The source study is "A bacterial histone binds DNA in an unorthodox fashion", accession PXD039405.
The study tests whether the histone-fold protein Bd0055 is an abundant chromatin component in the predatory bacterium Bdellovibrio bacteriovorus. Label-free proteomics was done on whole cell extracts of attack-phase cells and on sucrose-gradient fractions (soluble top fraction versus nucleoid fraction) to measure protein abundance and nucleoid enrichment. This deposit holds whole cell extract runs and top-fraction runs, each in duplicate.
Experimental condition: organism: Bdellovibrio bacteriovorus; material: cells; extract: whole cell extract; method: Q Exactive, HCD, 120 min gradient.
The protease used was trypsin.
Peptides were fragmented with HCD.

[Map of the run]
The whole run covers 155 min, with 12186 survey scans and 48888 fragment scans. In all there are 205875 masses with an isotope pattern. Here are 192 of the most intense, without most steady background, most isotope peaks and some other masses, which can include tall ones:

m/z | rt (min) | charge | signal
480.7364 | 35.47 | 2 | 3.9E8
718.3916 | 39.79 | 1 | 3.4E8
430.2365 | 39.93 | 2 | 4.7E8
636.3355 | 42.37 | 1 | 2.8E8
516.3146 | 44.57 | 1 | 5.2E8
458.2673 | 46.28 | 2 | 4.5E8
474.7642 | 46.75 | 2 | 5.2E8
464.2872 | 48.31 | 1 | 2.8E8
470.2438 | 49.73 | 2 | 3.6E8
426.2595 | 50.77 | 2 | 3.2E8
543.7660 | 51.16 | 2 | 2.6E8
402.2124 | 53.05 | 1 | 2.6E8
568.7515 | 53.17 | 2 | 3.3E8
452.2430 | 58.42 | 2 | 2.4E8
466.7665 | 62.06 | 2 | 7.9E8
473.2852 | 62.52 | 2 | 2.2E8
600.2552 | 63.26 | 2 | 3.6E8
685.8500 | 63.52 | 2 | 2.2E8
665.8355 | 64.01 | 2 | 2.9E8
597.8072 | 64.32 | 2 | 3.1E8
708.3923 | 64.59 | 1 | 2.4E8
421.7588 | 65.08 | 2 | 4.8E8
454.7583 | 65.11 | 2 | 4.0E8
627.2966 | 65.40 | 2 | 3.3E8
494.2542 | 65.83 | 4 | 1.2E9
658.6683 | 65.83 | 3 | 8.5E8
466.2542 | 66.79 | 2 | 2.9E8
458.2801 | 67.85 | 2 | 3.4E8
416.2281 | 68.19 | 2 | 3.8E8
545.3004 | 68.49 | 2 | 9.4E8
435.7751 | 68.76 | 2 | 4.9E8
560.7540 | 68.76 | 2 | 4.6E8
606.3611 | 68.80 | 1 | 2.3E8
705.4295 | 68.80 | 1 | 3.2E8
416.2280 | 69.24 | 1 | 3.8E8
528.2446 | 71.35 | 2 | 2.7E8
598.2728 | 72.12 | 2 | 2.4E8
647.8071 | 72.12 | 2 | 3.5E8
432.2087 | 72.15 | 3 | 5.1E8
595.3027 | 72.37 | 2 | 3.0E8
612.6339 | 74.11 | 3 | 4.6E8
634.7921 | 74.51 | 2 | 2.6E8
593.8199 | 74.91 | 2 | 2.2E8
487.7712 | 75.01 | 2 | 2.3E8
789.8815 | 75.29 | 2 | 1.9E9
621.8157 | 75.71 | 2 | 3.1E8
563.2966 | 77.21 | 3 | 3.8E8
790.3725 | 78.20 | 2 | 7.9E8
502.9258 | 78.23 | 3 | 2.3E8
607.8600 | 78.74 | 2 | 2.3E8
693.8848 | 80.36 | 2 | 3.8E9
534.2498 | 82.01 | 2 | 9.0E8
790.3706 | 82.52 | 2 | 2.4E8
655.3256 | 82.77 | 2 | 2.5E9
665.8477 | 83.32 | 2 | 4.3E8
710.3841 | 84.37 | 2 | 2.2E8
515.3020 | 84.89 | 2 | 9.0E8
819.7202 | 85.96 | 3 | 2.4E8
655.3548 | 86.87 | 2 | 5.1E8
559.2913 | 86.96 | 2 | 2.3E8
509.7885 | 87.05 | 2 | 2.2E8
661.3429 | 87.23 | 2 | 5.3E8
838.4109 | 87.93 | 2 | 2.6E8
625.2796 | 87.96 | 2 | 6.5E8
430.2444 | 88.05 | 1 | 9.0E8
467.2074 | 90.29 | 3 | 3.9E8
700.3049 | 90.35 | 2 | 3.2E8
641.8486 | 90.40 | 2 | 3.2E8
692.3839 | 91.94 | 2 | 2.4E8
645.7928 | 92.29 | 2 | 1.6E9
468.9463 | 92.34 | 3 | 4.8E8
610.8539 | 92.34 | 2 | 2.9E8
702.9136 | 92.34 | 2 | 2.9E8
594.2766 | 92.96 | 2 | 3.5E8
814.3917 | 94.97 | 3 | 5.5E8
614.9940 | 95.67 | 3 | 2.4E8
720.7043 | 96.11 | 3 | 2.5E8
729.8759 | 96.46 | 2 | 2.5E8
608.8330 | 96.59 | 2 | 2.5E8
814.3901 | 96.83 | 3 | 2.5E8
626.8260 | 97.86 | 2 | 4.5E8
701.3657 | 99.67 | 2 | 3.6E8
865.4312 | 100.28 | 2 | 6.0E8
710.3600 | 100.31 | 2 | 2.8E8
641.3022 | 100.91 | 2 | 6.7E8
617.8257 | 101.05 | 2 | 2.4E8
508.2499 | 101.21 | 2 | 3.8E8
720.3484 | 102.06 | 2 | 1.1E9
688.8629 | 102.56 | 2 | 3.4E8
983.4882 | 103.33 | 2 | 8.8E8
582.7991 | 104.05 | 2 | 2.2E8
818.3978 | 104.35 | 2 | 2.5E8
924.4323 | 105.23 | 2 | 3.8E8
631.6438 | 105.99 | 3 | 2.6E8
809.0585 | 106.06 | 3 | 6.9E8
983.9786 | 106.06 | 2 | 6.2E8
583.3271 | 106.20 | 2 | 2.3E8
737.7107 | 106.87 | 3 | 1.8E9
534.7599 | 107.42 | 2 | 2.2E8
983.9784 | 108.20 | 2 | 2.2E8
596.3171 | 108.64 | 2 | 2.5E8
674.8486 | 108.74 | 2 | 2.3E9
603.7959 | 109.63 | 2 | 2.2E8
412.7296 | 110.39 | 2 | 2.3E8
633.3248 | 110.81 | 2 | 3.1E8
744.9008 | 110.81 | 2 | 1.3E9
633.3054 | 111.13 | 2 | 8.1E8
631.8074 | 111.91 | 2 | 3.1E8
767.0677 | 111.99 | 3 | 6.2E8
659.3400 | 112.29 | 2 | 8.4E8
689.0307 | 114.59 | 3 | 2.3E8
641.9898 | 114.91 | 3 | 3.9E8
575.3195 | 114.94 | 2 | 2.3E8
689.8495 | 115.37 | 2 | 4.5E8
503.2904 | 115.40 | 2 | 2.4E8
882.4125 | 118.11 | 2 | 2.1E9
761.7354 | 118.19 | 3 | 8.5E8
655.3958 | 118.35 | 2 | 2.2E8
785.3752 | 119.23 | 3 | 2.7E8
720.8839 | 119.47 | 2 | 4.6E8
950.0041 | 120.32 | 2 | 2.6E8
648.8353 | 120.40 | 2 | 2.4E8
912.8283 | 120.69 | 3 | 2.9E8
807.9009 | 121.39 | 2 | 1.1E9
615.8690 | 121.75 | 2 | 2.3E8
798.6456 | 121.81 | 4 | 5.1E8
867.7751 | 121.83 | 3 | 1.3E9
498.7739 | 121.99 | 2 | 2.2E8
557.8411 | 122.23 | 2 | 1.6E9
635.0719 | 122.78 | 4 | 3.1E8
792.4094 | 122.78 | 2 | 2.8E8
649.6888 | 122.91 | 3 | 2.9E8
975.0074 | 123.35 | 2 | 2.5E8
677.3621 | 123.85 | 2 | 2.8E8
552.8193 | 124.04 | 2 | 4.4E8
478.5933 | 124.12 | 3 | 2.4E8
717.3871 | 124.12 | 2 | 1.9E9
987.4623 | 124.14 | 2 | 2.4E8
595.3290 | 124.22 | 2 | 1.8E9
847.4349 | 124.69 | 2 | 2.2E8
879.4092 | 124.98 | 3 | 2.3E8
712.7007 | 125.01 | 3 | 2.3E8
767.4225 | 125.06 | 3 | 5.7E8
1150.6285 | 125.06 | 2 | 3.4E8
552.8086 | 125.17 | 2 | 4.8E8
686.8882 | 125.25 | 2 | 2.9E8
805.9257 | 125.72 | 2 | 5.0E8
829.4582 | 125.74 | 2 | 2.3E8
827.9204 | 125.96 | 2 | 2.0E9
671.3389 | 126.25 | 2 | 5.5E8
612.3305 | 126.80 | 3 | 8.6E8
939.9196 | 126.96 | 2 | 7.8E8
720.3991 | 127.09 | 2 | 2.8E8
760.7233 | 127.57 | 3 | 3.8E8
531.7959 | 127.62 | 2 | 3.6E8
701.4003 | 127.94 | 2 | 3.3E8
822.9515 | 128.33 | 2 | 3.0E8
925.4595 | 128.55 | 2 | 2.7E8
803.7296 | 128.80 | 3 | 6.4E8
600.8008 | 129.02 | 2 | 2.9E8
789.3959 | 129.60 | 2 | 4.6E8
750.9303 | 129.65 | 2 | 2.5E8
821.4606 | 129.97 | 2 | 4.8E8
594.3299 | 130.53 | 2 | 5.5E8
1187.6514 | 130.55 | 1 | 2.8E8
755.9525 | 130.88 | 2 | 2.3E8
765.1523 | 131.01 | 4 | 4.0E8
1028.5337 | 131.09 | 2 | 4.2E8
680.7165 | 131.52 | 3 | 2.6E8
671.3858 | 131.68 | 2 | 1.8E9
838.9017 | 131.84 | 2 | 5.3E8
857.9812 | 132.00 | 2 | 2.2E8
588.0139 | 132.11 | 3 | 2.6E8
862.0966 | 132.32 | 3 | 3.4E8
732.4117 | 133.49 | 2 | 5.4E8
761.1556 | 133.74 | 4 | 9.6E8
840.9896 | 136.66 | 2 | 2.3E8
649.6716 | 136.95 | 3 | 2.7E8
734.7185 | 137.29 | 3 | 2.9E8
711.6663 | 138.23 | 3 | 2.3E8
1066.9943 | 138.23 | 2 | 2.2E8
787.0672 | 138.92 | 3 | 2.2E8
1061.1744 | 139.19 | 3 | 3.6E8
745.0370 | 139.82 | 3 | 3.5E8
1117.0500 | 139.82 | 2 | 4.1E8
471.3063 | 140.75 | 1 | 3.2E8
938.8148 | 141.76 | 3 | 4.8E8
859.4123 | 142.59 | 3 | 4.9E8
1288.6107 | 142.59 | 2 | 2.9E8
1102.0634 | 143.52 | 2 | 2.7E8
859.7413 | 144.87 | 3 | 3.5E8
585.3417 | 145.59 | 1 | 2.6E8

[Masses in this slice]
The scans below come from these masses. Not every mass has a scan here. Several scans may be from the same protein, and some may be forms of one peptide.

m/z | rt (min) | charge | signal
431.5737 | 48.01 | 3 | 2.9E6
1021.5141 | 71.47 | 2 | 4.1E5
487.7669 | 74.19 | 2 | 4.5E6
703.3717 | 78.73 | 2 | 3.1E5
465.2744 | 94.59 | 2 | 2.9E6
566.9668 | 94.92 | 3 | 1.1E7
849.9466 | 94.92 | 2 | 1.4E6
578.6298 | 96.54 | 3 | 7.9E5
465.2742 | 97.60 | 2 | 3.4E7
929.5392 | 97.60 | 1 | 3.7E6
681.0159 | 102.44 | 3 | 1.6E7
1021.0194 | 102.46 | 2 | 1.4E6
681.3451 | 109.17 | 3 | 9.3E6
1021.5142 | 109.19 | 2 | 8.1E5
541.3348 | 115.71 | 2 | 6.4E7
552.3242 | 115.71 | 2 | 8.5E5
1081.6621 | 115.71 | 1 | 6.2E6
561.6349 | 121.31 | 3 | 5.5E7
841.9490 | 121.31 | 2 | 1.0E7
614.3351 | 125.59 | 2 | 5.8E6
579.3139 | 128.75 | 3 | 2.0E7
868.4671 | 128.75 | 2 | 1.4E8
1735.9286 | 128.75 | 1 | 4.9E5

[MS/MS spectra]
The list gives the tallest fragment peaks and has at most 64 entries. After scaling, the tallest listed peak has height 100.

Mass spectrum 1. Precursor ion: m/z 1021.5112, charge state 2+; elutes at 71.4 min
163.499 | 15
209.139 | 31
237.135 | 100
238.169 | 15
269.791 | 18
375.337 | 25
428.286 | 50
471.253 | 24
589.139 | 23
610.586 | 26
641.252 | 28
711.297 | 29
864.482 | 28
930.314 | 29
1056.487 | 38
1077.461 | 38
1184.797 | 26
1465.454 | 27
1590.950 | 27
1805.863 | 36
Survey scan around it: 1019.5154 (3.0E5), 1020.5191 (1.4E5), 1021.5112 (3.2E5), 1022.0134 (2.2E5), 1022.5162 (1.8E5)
Matched peaks: a2 (209.14), b2 (237.14), y4 (428.29), y17 (1805.86)
Likeliest peptide: HVVVSNASC[Carbamidomethyl]TTNC[Carbamidomethyl]LAPLAK
Confidence in the match: 0.60

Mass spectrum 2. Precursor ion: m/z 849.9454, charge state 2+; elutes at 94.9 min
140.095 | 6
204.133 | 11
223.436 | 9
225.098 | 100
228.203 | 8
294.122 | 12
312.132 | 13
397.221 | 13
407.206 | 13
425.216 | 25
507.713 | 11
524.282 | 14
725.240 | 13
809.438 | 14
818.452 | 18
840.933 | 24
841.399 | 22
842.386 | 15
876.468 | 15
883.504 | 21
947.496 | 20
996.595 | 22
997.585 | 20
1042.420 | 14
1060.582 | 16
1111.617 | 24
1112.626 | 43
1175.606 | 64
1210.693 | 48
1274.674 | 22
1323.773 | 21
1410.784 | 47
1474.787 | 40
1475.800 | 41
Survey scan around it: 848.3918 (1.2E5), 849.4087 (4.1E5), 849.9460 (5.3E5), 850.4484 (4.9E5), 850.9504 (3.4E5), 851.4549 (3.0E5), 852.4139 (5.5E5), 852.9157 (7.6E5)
Matched peaks: b2 (225.10), b3-H2O (294.12), b3 (312.13), a4 (397.22), b4-H2O (407.21), b4 (425.22), b5 (524.28), prec-H2O 2+ (840.93), y8 (876.47), y9-CH4SO (883.50), y9 (947.50), y10 (1060.58), y11-CH4SO (1111.62), y11 (1175.61), y12 (1274.67), y14 (1474.79), y14 iso1 (1475.80)
Likeliest peptide: HSSIVDLATTM[Oxidation]VVGPR
Confidence in the match: 0.90

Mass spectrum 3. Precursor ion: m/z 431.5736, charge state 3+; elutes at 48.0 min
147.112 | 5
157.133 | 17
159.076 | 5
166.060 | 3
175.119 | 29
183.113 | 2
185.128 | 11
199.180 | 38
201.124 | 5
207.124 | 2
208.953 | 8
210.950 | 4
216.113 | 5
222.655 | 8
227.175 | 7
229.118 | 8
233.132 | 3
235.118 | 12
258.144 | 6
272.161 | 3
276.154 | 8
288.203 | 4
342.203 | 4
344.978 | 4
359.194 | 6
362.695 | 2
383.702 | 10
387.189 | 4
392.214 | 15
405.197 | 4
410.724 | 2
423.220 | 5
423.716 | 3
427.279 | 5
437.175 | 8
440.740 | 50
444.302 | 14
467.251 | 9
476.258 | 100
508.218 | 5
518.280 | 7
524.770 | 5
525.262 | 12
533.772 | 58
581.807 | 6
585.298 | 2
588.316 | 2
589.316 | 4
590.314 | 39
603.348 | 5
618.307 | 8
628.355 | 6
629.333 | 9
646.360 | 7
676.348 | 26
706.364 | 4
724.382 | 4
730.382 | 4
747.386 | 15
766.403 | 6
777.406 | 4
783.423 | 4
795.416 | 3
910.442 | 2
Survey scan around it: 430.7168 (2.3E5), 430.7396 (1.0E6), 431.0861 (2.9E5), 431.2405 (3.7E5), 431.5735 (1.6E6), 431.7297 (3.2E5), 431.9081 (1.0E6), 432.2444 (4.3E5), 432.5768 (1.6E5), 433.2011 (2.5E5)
Matched peaks: y1 (175.12), a2 (199.18), int LD-CO (201.12), int PH-CO (207.12), y3 2+ (222.66), b2 (227.18), int LD (229.12), int PH (235.12), b3 (342.20), y6-NH3 2+ (383.70), y6 2+ (392.21), y3-NH3 (427.28), int PHSD (437.18), y7 2+ (440.74), y3 (444.30), y8-H2O 2+ (467.25), y8 2+ (476.26), y9-H2O 2+ (524.77), y9-NH3 2+ (525.26), y9 2+ (533.77), y10 2+ (590.31), y5-H2O (628.36), b6-H2O (629.33), y5 (646.36), int PHSDLR (706.36), y6 (783.42)
Likeliest peptide: ILDAPHSDLRR
Confidence in the match: 0.99

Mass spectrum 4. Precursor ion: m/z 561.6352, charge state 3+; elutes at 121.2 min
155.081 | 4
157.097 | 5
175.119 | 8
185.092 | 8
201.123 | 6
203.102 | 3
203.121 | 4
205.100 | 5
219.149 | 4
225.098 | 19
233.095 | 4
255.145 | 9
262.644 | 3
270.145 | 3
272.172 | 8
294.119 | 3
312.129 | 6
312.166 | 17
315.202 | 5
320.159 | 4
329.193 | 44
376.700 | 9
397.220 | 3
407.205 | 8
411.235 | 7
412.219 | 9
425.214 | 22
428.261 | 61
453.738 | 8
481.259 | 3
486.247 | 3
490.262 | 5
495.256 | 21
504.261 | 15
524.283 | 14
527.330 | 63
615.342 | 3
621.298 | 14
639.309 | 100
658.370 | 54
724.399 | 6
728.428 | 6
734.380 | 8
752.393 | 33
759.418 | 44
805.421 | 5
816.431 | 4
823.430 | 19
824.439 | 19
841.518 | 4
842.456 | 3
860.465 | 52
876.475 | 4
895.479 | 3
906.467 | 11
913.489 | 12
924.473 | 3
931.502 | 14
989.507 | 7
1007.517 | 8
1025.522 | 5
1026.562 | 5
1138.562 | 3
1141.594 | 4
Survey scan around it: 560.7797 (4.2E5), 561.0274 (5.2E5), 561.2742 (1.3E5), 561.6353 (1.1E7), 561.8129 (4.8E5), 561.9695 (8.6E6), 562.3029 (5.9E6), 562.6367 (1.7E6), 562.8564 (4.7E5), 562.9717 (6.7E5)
Against scan 2, the neutral mass is about 15.99 Da lighter. Recurring here: that scan's b2, b3, b4 and b5. Moved by the same mass: that scan's y8 to 860.47, y9 to 931.50.
Matched peaks: int GP (155.08), int VG (157.10), y1 (175.12), int TT-H2O (185.09), int SI (201.12), int TT (203.10), int TM-CO (205.10), b2 (225.10), int TM (233.10), y2-NH3 (255.15), b5 2+ (262.64), y2 (272.17), b3-H2O (294.12), b3 (312.13), y3-NH3 (312.17), b6 2+ (320.16), y3 (329.19), b7 2+ (376.70), a4 (397.22), b4-H2O (407.21), y4-NH3 (411.24), b8 2+ (412.22), b4 (425.21), y4 (428.26), b9-H2O 2+ (453.74), b10-H2O 2+ (504.26), b5 (524.28), y5 (527.33), b6-H2O (621.30), b6 (639.31), y6 (658.37), a7 (724.40), b7-H2O (734.38), b7 (752.39), y7 (759.42), b8-H2O (805.42), b8 (823.43), b8 iso1 (824.44), y8-H2O (842.46), y8 (860.47), b9-H2O (906.47), y9-H2O (913.49), b9 (924.47), y9 (931.50), b10-H2O (1007.52), b10 (1025.52), b11-H2O (1138.56), y11-H2O (1141.59)
Likeliest peptide: HSSIVDLATTMVVGPR
Confidence in the match: 0.99

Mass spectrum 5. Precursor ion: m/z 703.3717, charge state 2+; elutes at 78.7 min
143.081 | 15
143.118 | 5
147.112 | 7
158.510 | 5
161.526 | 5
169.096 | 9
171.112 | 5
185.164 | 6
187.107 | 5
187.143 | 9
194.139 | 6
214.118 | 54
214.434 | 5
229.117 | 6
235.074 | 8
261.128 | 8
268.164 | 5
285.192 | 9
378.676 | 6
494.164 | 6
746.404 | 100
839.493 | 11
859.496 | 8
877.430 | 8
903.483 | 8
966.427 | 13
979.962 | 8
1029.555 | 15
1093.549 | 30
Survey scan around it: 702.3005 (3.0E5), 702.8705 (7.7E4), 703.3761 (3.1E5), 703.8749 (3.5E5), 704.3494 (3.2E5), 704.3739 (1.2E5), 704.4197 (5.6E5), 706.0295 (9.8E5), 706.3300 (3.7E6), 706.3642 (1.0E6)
Matched peaks: b2 (143.08), int AV-CO (143.12), y1 (147.11), int VS-H2O (169.10), int AV (171.11), int VS (187.11), b3 (214.12), int SM[Oxidation] (235.07), int M[Oxidation]I (261.13), y8 (746.40), y11-CH4SO (1029.56), y11 (1093.55)
Likeliest peptide: AAAVSM[Oxidation]IPTTTGAAK
Confidence in the match: 0.90

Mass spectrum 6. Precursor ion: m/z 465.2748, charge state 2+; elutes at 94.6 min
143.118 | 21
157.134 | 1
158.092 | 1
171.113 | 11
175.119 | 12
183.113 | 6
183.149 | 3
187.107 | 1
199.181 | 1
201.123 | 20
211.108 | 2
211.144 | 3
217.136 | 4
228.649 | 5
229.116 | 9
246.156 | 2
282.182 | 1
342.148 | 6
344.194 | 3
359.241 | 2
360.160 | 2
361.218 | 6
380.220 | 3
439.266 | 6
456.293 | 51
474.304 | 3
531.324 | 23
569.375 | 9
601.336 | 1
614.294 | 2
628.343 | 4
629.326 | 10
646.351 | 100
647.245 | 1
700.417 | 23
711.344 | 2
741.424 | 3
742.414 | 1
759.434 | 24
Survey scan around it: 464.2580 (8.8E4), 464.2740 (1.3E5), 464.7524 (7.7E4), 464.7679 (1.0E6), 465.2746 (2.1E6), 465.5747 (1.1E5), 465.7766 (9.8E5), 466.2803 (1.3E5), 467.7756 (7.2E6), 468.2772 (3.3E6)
Matched peaks: a2 (143.12), y1-NH3 (158.09), b2 (171.11), y1 (175.12), int IS-H2O (183.11), int SV (187.11), int IS (201.12), y4-H2O 2+ (228.65), int ID (229.12), y3-NH3 (344.19), y3 (361.22), y7 2+ (380.22), y4-H2O (456.29), y4 (474.30), y5 (531.32), y6-H2O (628.34), y6-NH3 (629.33), y6 (646.35), y7-H2O (741.42), y7-NH3 (742.41), y7 (759.43)
Likeliest peptide: GLIDGISVR
Confidence in the match: 0.99

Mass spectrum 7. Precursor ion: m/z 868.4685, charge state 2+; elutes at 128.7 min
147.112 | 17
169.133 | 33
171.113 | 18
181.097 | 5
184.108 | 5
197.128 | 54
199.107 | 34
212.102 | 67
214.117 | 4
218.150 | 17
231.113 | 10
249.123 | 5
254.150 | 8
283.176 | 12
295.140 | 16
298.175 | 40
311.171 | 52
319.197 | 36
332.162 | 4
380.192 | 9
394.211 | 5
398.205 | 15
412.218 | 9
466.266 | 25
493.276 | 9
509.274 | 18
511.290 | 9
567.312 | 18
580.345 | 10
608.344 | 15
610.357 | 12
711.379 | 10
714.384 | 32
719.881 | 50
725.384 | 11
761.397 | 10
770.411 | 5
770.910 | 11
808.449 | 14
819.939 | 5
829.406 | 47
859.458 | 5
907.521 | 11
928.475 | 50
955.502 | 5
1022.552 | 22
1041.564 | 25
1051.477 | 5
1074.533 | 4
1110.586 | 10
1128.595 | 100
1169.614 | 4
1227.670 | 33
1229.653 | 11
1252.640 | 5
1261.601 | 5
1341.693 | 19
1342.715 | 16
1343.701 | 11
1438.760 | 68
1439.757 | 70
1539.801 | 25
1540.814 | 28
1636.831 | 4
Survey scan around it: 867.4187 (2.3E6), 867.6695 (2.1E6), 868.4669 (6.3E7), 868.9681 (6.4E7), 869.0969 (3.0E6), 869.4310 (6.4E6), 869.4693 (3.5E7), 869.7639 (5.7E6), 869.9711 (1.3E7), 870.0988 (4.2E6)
Matched peaks: y1 (147.11), a2 (169.13), int PT-CO (171.11), int PT-H2O (181.10), int PN-CO (184.11), b2 (197.13), int PT (199.11), int PN (212.10), int NV (214.12), y2 (218.15), int FT-H2O (231.11), int FT (249.12), b3 (298.18), int PNV (311.17), y3 (319.20), int PNVS (398.21), int TPNV (412.22), y4 (466.27), b5 (509.27), int PNVSL (511.29), y5 (567.31), a6 (580.35), b6 (608.34), int PNVSLV (610.36), y13-NH3 2+ (711.38), y6 (714.38), y13 2+ (719.88), y14-H2O 2+ (761.40), y14 2+ (770.41), b8 (808.45), y7 (829.41), prec-H2O 2+ (859.46), b9 (907.52), y8 (928.48), b10 (1022.55), y9 (1041.56), y10-H2O (1110.59), y10 (1128.60), b11 (1169.61), y11 (1227.67), b12-H2O (1252.64), y12 (1341.69), y13 (1438.76), y13 iso1 (1439.76), y14 (1539.80), y14 iso1 (1540.81), y15 (1636.83)
Likeliest peptide: VPTPNVSLVDFTFTAK
Confidence in the match: 0.99

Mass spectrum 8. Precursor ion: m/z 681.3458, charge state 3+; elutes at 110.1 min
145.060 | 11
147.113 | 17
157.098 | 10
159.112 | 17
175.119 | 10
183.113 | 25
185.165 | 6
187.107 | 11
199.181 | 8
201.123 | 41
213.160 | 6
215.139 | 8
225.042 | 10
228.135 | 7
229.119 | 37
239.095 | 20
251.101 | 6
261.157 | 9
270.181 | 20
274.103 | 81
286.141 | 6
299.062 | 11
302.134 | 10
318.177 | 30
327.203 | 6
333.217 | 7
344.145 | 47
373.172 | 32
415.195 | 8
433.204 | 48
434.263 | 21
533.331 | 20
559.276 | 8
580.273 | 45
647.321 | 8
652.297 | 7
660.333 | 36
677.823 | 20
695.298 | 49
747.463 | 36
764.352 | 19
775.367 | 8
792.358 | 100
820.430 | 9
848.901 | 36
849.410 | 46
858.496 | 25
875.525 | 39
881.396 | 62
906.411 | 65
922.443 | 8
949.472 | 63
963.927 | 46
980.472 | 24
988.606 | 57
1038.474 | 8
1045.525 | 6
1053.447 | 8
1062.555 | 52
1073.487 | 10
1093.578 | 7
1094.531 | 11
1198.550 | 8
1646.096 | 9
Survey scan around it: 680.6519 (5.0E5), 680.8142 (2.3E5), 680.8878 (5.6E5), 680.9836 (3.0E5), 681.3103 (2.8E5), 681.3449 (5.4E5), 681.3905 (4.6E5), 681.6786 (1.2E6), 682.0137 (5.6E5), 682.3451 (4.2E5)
Matched peaks: y1 (147.11), b2 (157.10), y2 (261.16), b3 (270.18), int SVD (302.13), y3 (318.18), y4-H2O (415.20), y4 (433.20), y5 (580.27), y6 (695.30), b8 (820.43), y8 (881.40), b9 (949.47), y9 (980.47), b10-NH3 (1045.53), b10 (1062.56)
Likeliest peptide: GVLAVEHNELVSVDFN[Deamidated]GNK
Confidence in the match: 0.98

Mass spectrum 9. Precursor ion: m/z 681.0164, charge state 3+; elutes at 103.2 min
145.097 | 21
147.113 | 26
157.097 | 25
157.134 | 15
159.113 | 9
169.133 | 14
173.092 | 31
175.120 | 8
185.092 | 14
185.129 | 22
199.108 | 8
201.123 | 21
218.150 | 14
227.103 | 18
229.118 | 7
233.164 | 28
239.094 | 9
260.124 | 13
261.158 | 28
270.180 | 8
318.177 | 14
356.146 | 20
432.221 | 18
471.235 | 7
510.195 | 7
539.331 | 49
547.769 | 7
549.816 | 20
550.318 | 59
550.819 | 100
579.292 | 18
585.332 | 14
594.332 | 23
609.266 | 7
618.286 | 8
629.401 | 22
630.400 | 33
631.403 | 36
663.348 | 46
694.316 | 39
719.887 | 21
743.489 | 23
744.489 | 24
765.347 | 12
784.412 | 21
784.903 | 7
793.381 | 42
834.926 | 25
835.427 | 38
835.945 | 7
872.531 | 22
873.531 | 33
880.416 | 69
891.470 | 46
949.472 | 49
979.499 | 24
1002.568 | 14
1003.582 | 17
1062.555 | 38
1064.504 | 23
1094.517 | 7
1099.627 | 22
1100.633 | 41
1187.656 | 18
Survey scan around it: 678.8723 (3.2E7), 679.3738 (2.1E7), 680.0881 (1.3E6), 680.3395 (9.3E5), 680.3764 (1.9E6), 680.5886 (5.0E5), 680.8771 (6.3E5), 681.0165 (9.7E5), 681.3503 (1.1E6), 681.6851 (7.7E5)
Against scan 8, this peptide measures about 0.99 Da lighter. The peaks in common include scan 8's b2, b3, b9, b10, y1, y2 and y3. Shifted by that mass: that scan's y4 to 432.22, y5 to 579.29, y6 to 694.32, y8 to 880.42, y9 to 979.50.
Matched peaks: y1 (147.11), b2 (157.10), y2 (261.16), b3 (270.18), y3 (318.18), y4 (432.22), int EHNE (510.20), y5 (579.29), y6 (694.32), y7 (793.38), y8 (880.42), b9 (949.47), y9 (979.50), b10 (1062.56)
Likeliest peptide: GVLAVEHNELVSVDFNGNK
Confidence in the match: 0.99

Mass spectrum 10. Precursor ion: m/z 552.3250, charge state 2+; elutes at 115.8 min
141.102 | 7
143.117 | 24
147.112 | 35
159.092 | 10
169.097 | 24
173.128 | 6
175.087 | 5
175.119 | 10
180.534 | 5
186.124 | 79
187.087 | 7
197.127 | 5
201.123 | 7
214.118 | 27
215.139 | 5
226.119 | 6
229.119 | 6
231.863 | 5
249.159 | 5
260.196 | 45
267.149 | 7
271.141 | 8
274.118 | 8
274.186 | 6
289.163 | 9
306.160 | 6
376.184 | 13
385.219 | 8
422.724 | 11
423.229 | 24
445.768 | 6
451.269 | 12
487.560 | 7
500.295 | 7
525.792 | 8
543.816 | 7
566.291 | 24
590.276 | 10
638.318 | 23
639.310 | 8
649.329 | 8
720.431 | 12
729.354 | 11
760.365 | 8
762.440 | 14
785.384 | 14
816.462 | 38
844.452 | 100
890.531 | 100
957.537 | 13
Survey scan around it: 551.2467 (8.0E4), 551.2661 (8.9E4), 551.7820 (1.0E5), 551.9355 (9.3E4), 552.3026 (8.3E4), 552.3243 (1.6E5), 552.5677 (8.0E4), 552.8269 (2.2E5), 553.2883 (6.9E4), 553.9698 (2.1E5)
Matched peaks: y1 (147.11), a2 (186.12), b2 (214.12), y2 (260.20), b3 (271.14), y8 2+ (445.77), prec-NH3 2+ (543.82), y6 (720.43), a8 (816.46), b8 (844.45), y8 (890.53), b9 (957.54)
Likeliest peptide: NVGLVLPELK and a sodium ion in place of a proton (+21.982 Da), position not fixed by the fragments
Confidence in the match: 0.90

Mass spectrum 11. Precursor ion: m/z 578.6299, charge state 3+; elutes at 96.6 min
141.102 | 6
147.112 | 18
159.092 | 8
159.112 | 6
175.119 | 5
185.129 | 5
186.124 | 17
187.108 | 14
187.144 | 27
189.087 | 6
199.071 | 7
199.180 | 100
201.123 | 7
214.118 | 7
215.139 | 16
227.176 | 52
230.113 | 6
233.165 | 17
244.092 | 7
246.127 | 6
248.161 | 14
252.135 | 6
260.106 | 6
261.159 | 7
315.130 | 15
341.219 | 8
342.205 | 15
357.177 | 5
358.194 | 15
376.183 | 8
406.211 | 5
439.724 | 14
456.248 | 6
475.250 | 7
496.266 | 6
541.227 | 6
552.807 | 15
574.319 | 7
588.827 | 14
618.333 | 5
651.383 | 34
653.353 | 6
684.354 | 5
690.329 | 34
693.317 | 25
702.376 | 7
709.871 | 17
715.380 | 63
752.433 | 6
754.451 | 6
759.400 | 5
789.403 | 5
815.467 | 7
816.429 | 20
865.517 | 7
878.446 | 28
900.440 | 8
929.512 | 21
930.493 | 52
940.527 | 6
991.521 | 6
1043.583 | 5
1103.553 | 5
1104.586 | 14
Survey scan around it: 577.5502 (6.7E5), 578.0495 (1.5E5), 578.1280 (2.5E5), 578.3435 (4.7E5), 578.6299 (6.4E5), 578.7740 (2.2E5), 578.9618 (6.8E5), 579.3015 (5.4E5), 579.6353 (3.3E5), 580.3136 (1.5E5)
Matched peaks: y1 (147.11), a2 (189.09), b2-H2O (199.07), y4 (406.21), y8 2+ (439.72), y9 2+ (496.27), b5-H2O (541.23), y10 2+ (552.81), b13-H2O 2+ (684.35), y7 (693.32), y13 2+ (709.87), y14 2+ (759.40), y8 (878.45), y9 (991.52), y10 (1104.59)
Likeliest peptide: ESVNEALIK[Carbamidomethyl]ASEGAMK
Confidence in the match: 0.90

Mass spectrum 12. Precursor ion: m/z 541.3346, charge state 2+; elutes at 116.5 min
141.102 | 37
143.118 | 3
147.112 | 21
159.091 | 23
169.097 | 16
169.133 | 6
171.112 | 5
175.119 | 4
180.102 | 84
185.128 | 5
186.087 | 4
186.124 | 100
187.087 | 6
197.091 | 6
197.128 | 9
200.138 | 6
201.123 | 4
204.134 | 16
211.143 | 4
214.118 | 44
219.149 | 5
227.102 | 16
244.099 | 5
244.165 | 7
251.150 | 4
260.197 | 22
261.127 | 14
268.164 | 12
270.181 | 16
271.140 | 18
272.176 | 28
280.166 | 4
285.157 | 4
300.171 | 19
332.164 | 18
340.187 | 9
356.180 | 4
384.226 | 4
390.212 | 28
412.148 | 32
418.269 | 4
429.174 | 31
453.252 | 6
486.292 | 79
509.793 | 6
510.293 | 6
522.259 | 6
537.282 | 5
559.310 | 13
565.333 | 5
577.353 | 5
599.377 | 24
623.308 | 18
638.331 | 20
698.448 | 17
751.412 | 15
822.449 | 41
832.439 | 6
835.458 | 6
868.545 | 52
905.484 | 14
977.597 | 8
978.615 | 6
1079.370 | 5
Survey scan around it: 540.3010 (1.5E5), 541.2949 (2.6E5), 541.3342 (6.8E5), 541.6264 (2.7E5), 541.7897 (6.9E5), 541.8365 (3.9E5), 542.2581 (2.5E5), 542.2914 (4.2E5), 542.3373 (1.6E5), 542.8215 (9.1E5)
Against scan 10, the neutral mass is about 21.98 Da lighter. The peaks in common include scan 10's b2, b3, y1 and y2. Shifted by that mass: that scan's y6 to 698.45, y8 to 868.55.
Matched peaks: y1 (147.11), a2 (186.12), b2-NH3 (197.09), b2 (214.12), y2 (260.20), int VGL (270.18), b3 (271.14), int LPE (340.19), b4 (384.23), y4 (486.29), y5 (599.38), y6 (698.45), y8 (868.55)
Likeliest peptide: NVGLVLPELK
Confidence in the match: 0.99

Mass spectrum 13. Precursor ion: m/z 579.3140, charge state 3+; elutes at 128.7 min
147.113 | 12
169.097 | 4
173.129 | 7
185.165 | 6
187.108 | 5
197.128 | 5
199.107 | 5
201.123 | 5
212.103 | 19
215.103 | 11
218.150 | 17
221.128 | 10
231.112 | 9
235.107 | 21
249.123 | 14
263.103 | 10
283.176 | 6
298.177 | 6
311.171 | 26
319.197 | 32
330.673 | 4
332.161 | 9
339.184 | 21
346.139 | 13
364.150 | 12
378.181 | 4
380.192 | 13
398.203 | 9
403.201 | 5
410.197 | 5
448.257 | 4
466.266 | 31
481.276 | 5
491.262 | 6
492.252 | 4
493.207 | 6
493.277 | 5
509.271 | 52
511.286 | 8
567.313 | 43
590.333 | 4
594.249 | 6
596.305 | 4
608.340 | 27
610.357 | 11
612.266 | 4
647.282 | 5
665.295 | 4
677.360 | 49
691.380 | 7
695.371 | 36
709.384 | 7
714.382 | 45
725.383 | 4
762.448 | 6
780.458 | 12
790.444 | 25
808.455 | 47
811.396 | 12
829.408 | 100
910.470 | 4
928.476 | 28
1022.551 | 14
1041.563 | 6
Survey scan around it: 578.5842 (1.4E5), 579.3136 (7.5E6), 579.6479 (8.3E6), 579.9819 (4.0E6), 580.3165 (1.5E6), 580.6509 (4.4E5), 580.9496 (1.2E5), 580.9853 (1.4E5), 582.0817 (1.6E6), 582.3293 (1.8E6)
Same neutral mass as scan 7, at another charge and at about the same time. The peaks in common include that scan's y2, y3, y4, y5, y6, y7, y8 and y9.
Matched peaks: y1 (147.11), int VS-H2O (169.10), int VS (187.11), b2 (197.13), int PT (199.11), y2-NH3 (201.12), int PN (212.10), int VD (215.10), y2 (218.15), int FT-CO (221.13), int FT-H2O (231.11), int DF-CO (235.11), int FT (249.12), int DF (263.10), b3 (298.18), int PNV (311.17), y3 (319.20), int DFT-H2O (346.14), int DFT (364.15), int PNVS (398.20), y4-H2O (448.26), y4 (466.27), a5 (481.28), b5-H2O (491.26), b5 (509.27), int PNVSL (511.29), y5 (567.31), b6-H2O (590.33), int PTPNVS (596.31), b6 (608.34), int PNVSLV (610.36), b7-H2O (677.36), b7 (695.37), y6 (714.38), a8 (780.46), b8-H2O (790.44), b8 (808.46), y7-H2O (811.40), y7 (829.41), y8-H2O (910.47), y8 (928.48), b10 (1022.55), y9 (1041.56)
Likeliest peptide: VPTPNVSLVDFTFTAK
Confidence in the match: 0.95

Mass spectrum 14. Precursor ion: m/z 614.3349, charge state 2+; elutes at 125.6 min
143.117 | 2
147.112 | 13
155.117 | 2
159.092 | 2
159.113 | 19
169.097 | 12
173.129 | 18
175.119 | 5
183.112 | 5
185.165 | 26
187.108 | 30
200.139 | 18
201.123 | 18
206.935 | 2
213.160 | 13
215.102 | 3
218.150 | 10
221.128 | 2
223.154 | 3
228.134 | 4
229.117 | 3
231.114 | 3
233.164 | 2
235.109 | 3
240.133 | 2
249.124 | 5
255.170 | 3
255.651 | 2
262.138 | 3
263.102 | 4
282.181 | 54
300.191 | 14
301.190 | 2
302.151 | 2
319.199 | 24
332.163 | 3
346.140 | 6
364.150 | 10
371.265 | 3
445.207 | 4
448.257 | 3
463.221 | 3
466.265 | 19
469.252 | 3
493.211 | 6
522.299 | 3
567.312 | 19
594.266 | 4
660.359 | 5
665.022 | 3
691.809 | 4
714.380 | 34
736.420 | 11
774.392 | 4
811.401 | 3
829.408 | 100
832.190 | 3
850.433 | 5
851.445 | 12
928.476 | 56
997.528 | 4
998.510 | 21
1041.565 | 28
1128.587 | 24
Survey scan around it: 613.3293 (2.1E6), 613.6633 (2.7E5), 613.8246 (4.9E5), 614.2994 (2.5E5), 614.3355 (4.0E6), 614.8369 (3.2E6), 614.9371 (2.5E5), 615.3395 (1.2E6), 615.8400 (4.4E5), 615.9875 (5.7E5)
Compared with scan 13, the neutral mass is about 508.26 Da lighter. Recurring here: scan 13's y2, y3, y4, y5, y6, y7, y8 and y9. Shifted by that mass: scan 13's b7 to 187.11 (b2 here), b8 to 300.19 (b3 here).
Matched peaks: y1 (147.11), a2 (159.11), b2-H2O (169.10), int LV-CO (185.17), b2 (187.11), y2-H2O (200.14), y2-NH3 (201.12), int LV (213.16), int VD (215.10), y2 (218.15), int FT-CO (221.13), int FT-H2O (231.11), int DF-CO (235.11), int FT (249.12), int DF (263.10), b3-H2O (282.18), b3 (300.19), y3-H2O (301.19), y3 (319.20), int DFT-H2O (346.14), int DFT (364.15), y4-H2O (448.26), int VDFT (463.22), y4 (466.27), y5 (567.31), y6 (714.38), y7-H2O (811.40), y7 (829.41), y8 (928.48), y9 (1041.57), y10 (1128.59)
Likeliest peptide: VSLVDFTFTAK
Confidence in the match: 0.99

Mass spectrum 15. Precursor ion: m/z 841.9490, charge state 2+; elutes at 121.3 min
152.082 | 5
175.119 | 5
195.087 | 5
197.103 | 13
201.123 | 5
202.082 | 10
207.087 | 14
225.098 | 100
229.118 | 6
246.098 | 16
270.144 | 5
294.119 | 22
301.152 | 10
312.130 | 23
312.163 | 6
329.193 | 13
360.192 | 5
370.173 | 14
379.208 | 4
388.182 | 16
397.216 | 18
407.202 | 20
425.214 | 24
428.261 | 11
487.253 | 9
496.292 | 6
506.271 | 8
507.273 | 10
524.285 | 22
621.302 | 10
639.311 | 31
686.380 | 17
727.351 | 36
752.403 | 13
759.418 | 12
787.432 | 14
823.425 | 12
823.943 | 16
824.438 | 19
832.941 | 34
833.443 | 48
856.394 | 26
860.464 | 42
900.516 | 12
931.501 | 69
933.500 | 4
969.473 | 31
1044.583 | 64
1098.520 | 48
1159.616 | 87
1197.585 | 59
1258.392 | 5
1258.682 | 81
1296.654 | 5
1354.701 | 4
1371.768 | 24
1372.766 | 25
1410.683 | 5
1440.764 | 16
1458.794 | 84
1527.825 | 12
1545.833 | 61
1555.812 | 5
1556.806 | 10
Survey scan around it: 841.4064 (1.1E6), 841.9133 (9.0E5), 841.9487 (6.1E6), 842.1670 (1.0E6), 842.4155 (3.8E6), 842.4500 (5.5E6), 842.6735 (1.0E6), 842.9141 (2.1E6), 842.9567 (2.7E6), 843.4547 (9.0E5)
Same neutral mass as scan 4, in a different charge state and at about the same time. Shared peaks include that scan's b6, b8, y1, y3, y4, y7, y8 and y9.
Matched peaks: y1 (175.12), a2 (197.10), int SI (201.12), b2-H2O (207.09), b2 (225.10), int DL (229.12), b3-H2O (294.12), b3 (312.13), y3-NH3 (312.16), y3 (329.19), b4-H2O (407.20), b4 (425.21), y4 (428.26), a5 (496.29), b5-H2O (506.27), b5 (524.29), b6-H2O (621.30), b6 (639.31), y13 2+ (686.38), y7 (759.42), b8 (823.43), prec-H2O 2+ (832.94), prec-NH3 2+ (833.44), y8 (860.46), y9 (931.50), y10 (1044.58), y11 (1159.62), y12 (1258.68), b13 (1354.70), y13 (1371.77), y13 iso1 (1372.77), y14 (1458.79), y15-H2O (1527.83), y15 (1545.83)
Likeliest peptide: HSSIVDLATTMVVGPR
Confidence in the match: 0.99

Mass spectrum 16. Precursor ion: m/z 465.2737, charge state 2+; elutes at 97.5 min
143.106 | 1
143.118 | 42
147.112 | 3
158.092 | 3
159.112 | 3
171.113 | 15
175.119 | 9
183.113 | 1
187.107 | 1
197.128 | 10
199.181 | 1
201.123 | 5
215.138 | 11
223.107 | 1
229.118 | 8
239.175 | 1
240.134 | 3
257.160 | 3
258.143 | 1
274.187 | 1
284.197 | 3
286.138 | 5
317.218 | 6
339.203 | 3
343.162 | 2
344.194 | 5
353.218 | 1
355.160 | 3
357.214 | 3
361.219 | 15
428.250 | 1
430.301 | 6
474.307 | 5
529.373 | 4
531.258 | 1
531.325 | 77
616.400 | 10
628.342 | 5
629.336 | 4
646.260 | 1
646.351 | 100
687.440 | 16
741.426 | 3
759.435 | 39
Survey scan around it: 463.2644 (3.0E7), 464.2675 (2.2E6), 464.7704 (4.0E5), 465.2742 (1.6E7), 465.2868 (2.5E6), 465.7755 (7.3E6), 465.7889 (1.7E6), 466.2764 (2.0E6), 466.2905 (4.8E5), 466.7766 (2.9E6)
The same precursor as scan 6, but 3 min later. The peaks in common include scan 6's b2, y1, y3, y4, y5, y6 and y7.
Matched peaks: a2 (143.12), y1-NH3 (158.09), int SV-CO (159.11), b2 (171.11), y1 (175.12), int IS-H2O (183.11), int SV (187.11), int IS (201.12), int ID (229.12), int GIS-H2O (240.13), y2-NH3 (257.16), int GIS (258.14), y2 (274.19), b3 (284.20), int IDG (286.14), y3-NH3 (344.19), int GISV (357.21), y3 (361.22), y8-NH3 2+ (428.25), y4 (474.31), y5 (531.33), y6-H2O (628.34), y6 (646.35), y7-H2O (741.43), y7 (759.44)
Likeliest peptide: GLIDGISVR
Confidence in the match: 0.99
Looks chimeric with: EIASVLGIK, 2+, precursor 465.28. Ions: y1 (147.11), y3 (317.22), y4 (430.30), y5 (529.37), y6 (616.40), y7 (687.44)

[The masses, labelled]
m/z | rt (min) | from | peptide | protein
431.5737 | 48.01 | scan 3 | ILDAPHSDLRR | gapdh
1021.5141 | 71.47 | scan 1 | HVVVSNASC[Carbamidomethyl]TTNC[Carbamidomethyl]LAPLAK (uncertain) | gapdh, if the peptide is right
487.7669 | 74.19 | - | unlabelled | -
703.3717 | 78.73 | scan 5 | AAAVSM[Oxidation]IPTTTGAAK | gapdh
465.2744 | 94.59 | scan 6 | GLIDGISVR | gapdh
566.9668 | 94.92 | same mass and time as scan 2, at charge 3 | HSSIVDLATTM[Oxidation]VVGPR | gapdh
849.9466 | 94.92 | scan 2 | HSSIVDLATTM[Oxidation]VVGPR | gapdh
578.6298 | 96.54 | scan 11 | ESVNEALIK[Carbamidomethyl]ASEGAMK | gapdh
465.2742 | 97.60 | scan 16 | GLIDGISVR | gapdh
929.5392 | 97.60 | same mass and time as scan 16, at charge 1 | GLIDGISVR | gapdh
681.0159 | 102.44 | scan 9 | GVLAVEHNELVSVDFNGNK | gapdh
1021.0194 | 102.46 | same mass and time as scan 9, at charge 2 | GVLAVEHNELVSVDFNGNK | gapdh
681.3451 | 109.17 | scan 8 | GVLAVEHNELVSVDFN[Deamidated]GNK | gapdh
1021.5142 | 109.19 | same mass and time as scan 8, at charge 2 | GVLAVEHNELVSVDFN[Deamidated]GNK | gapdh
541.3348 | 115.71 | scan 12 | NVGLVLPELK | gapdh
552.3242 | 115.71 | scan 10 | NVGLVLPELK + a sodium ion in place of a proton (+21.982 Da) (site open) | gapdh
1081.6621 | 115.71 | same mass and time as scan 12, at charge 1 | NVGLVLPELK | gapdh
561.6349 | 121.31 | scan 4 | HSSIVDLATTMVVGPR | gapdh
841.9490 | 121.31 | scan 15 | HSSIVDLATTMVVGPR | gapdh
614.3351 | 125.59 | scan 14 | VSLVDFTFTAK | gapdh
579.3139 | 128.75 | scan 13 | VPTPNVSLVDFTFTAK | gapdh
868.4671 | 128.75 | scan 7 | VPTPNVSLVDFTFTAK | gapdh
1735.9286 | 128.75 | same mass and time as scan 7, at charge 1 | VPTPNVSLVDFTFTAK | gapdh

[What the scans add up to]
- Scans 2, 3, 4, 5, 6, 7, 8, 9, 10, 11, 12, 13, 14, 15 and 16: 9 peptides of Glyceraldehyde-3-phosphate dehydrogenase (gapdh, Q6MP20). These scans cover residues 187-197, 200-249 and 255-305 of its 335 residues. Scan 1 may belong here too.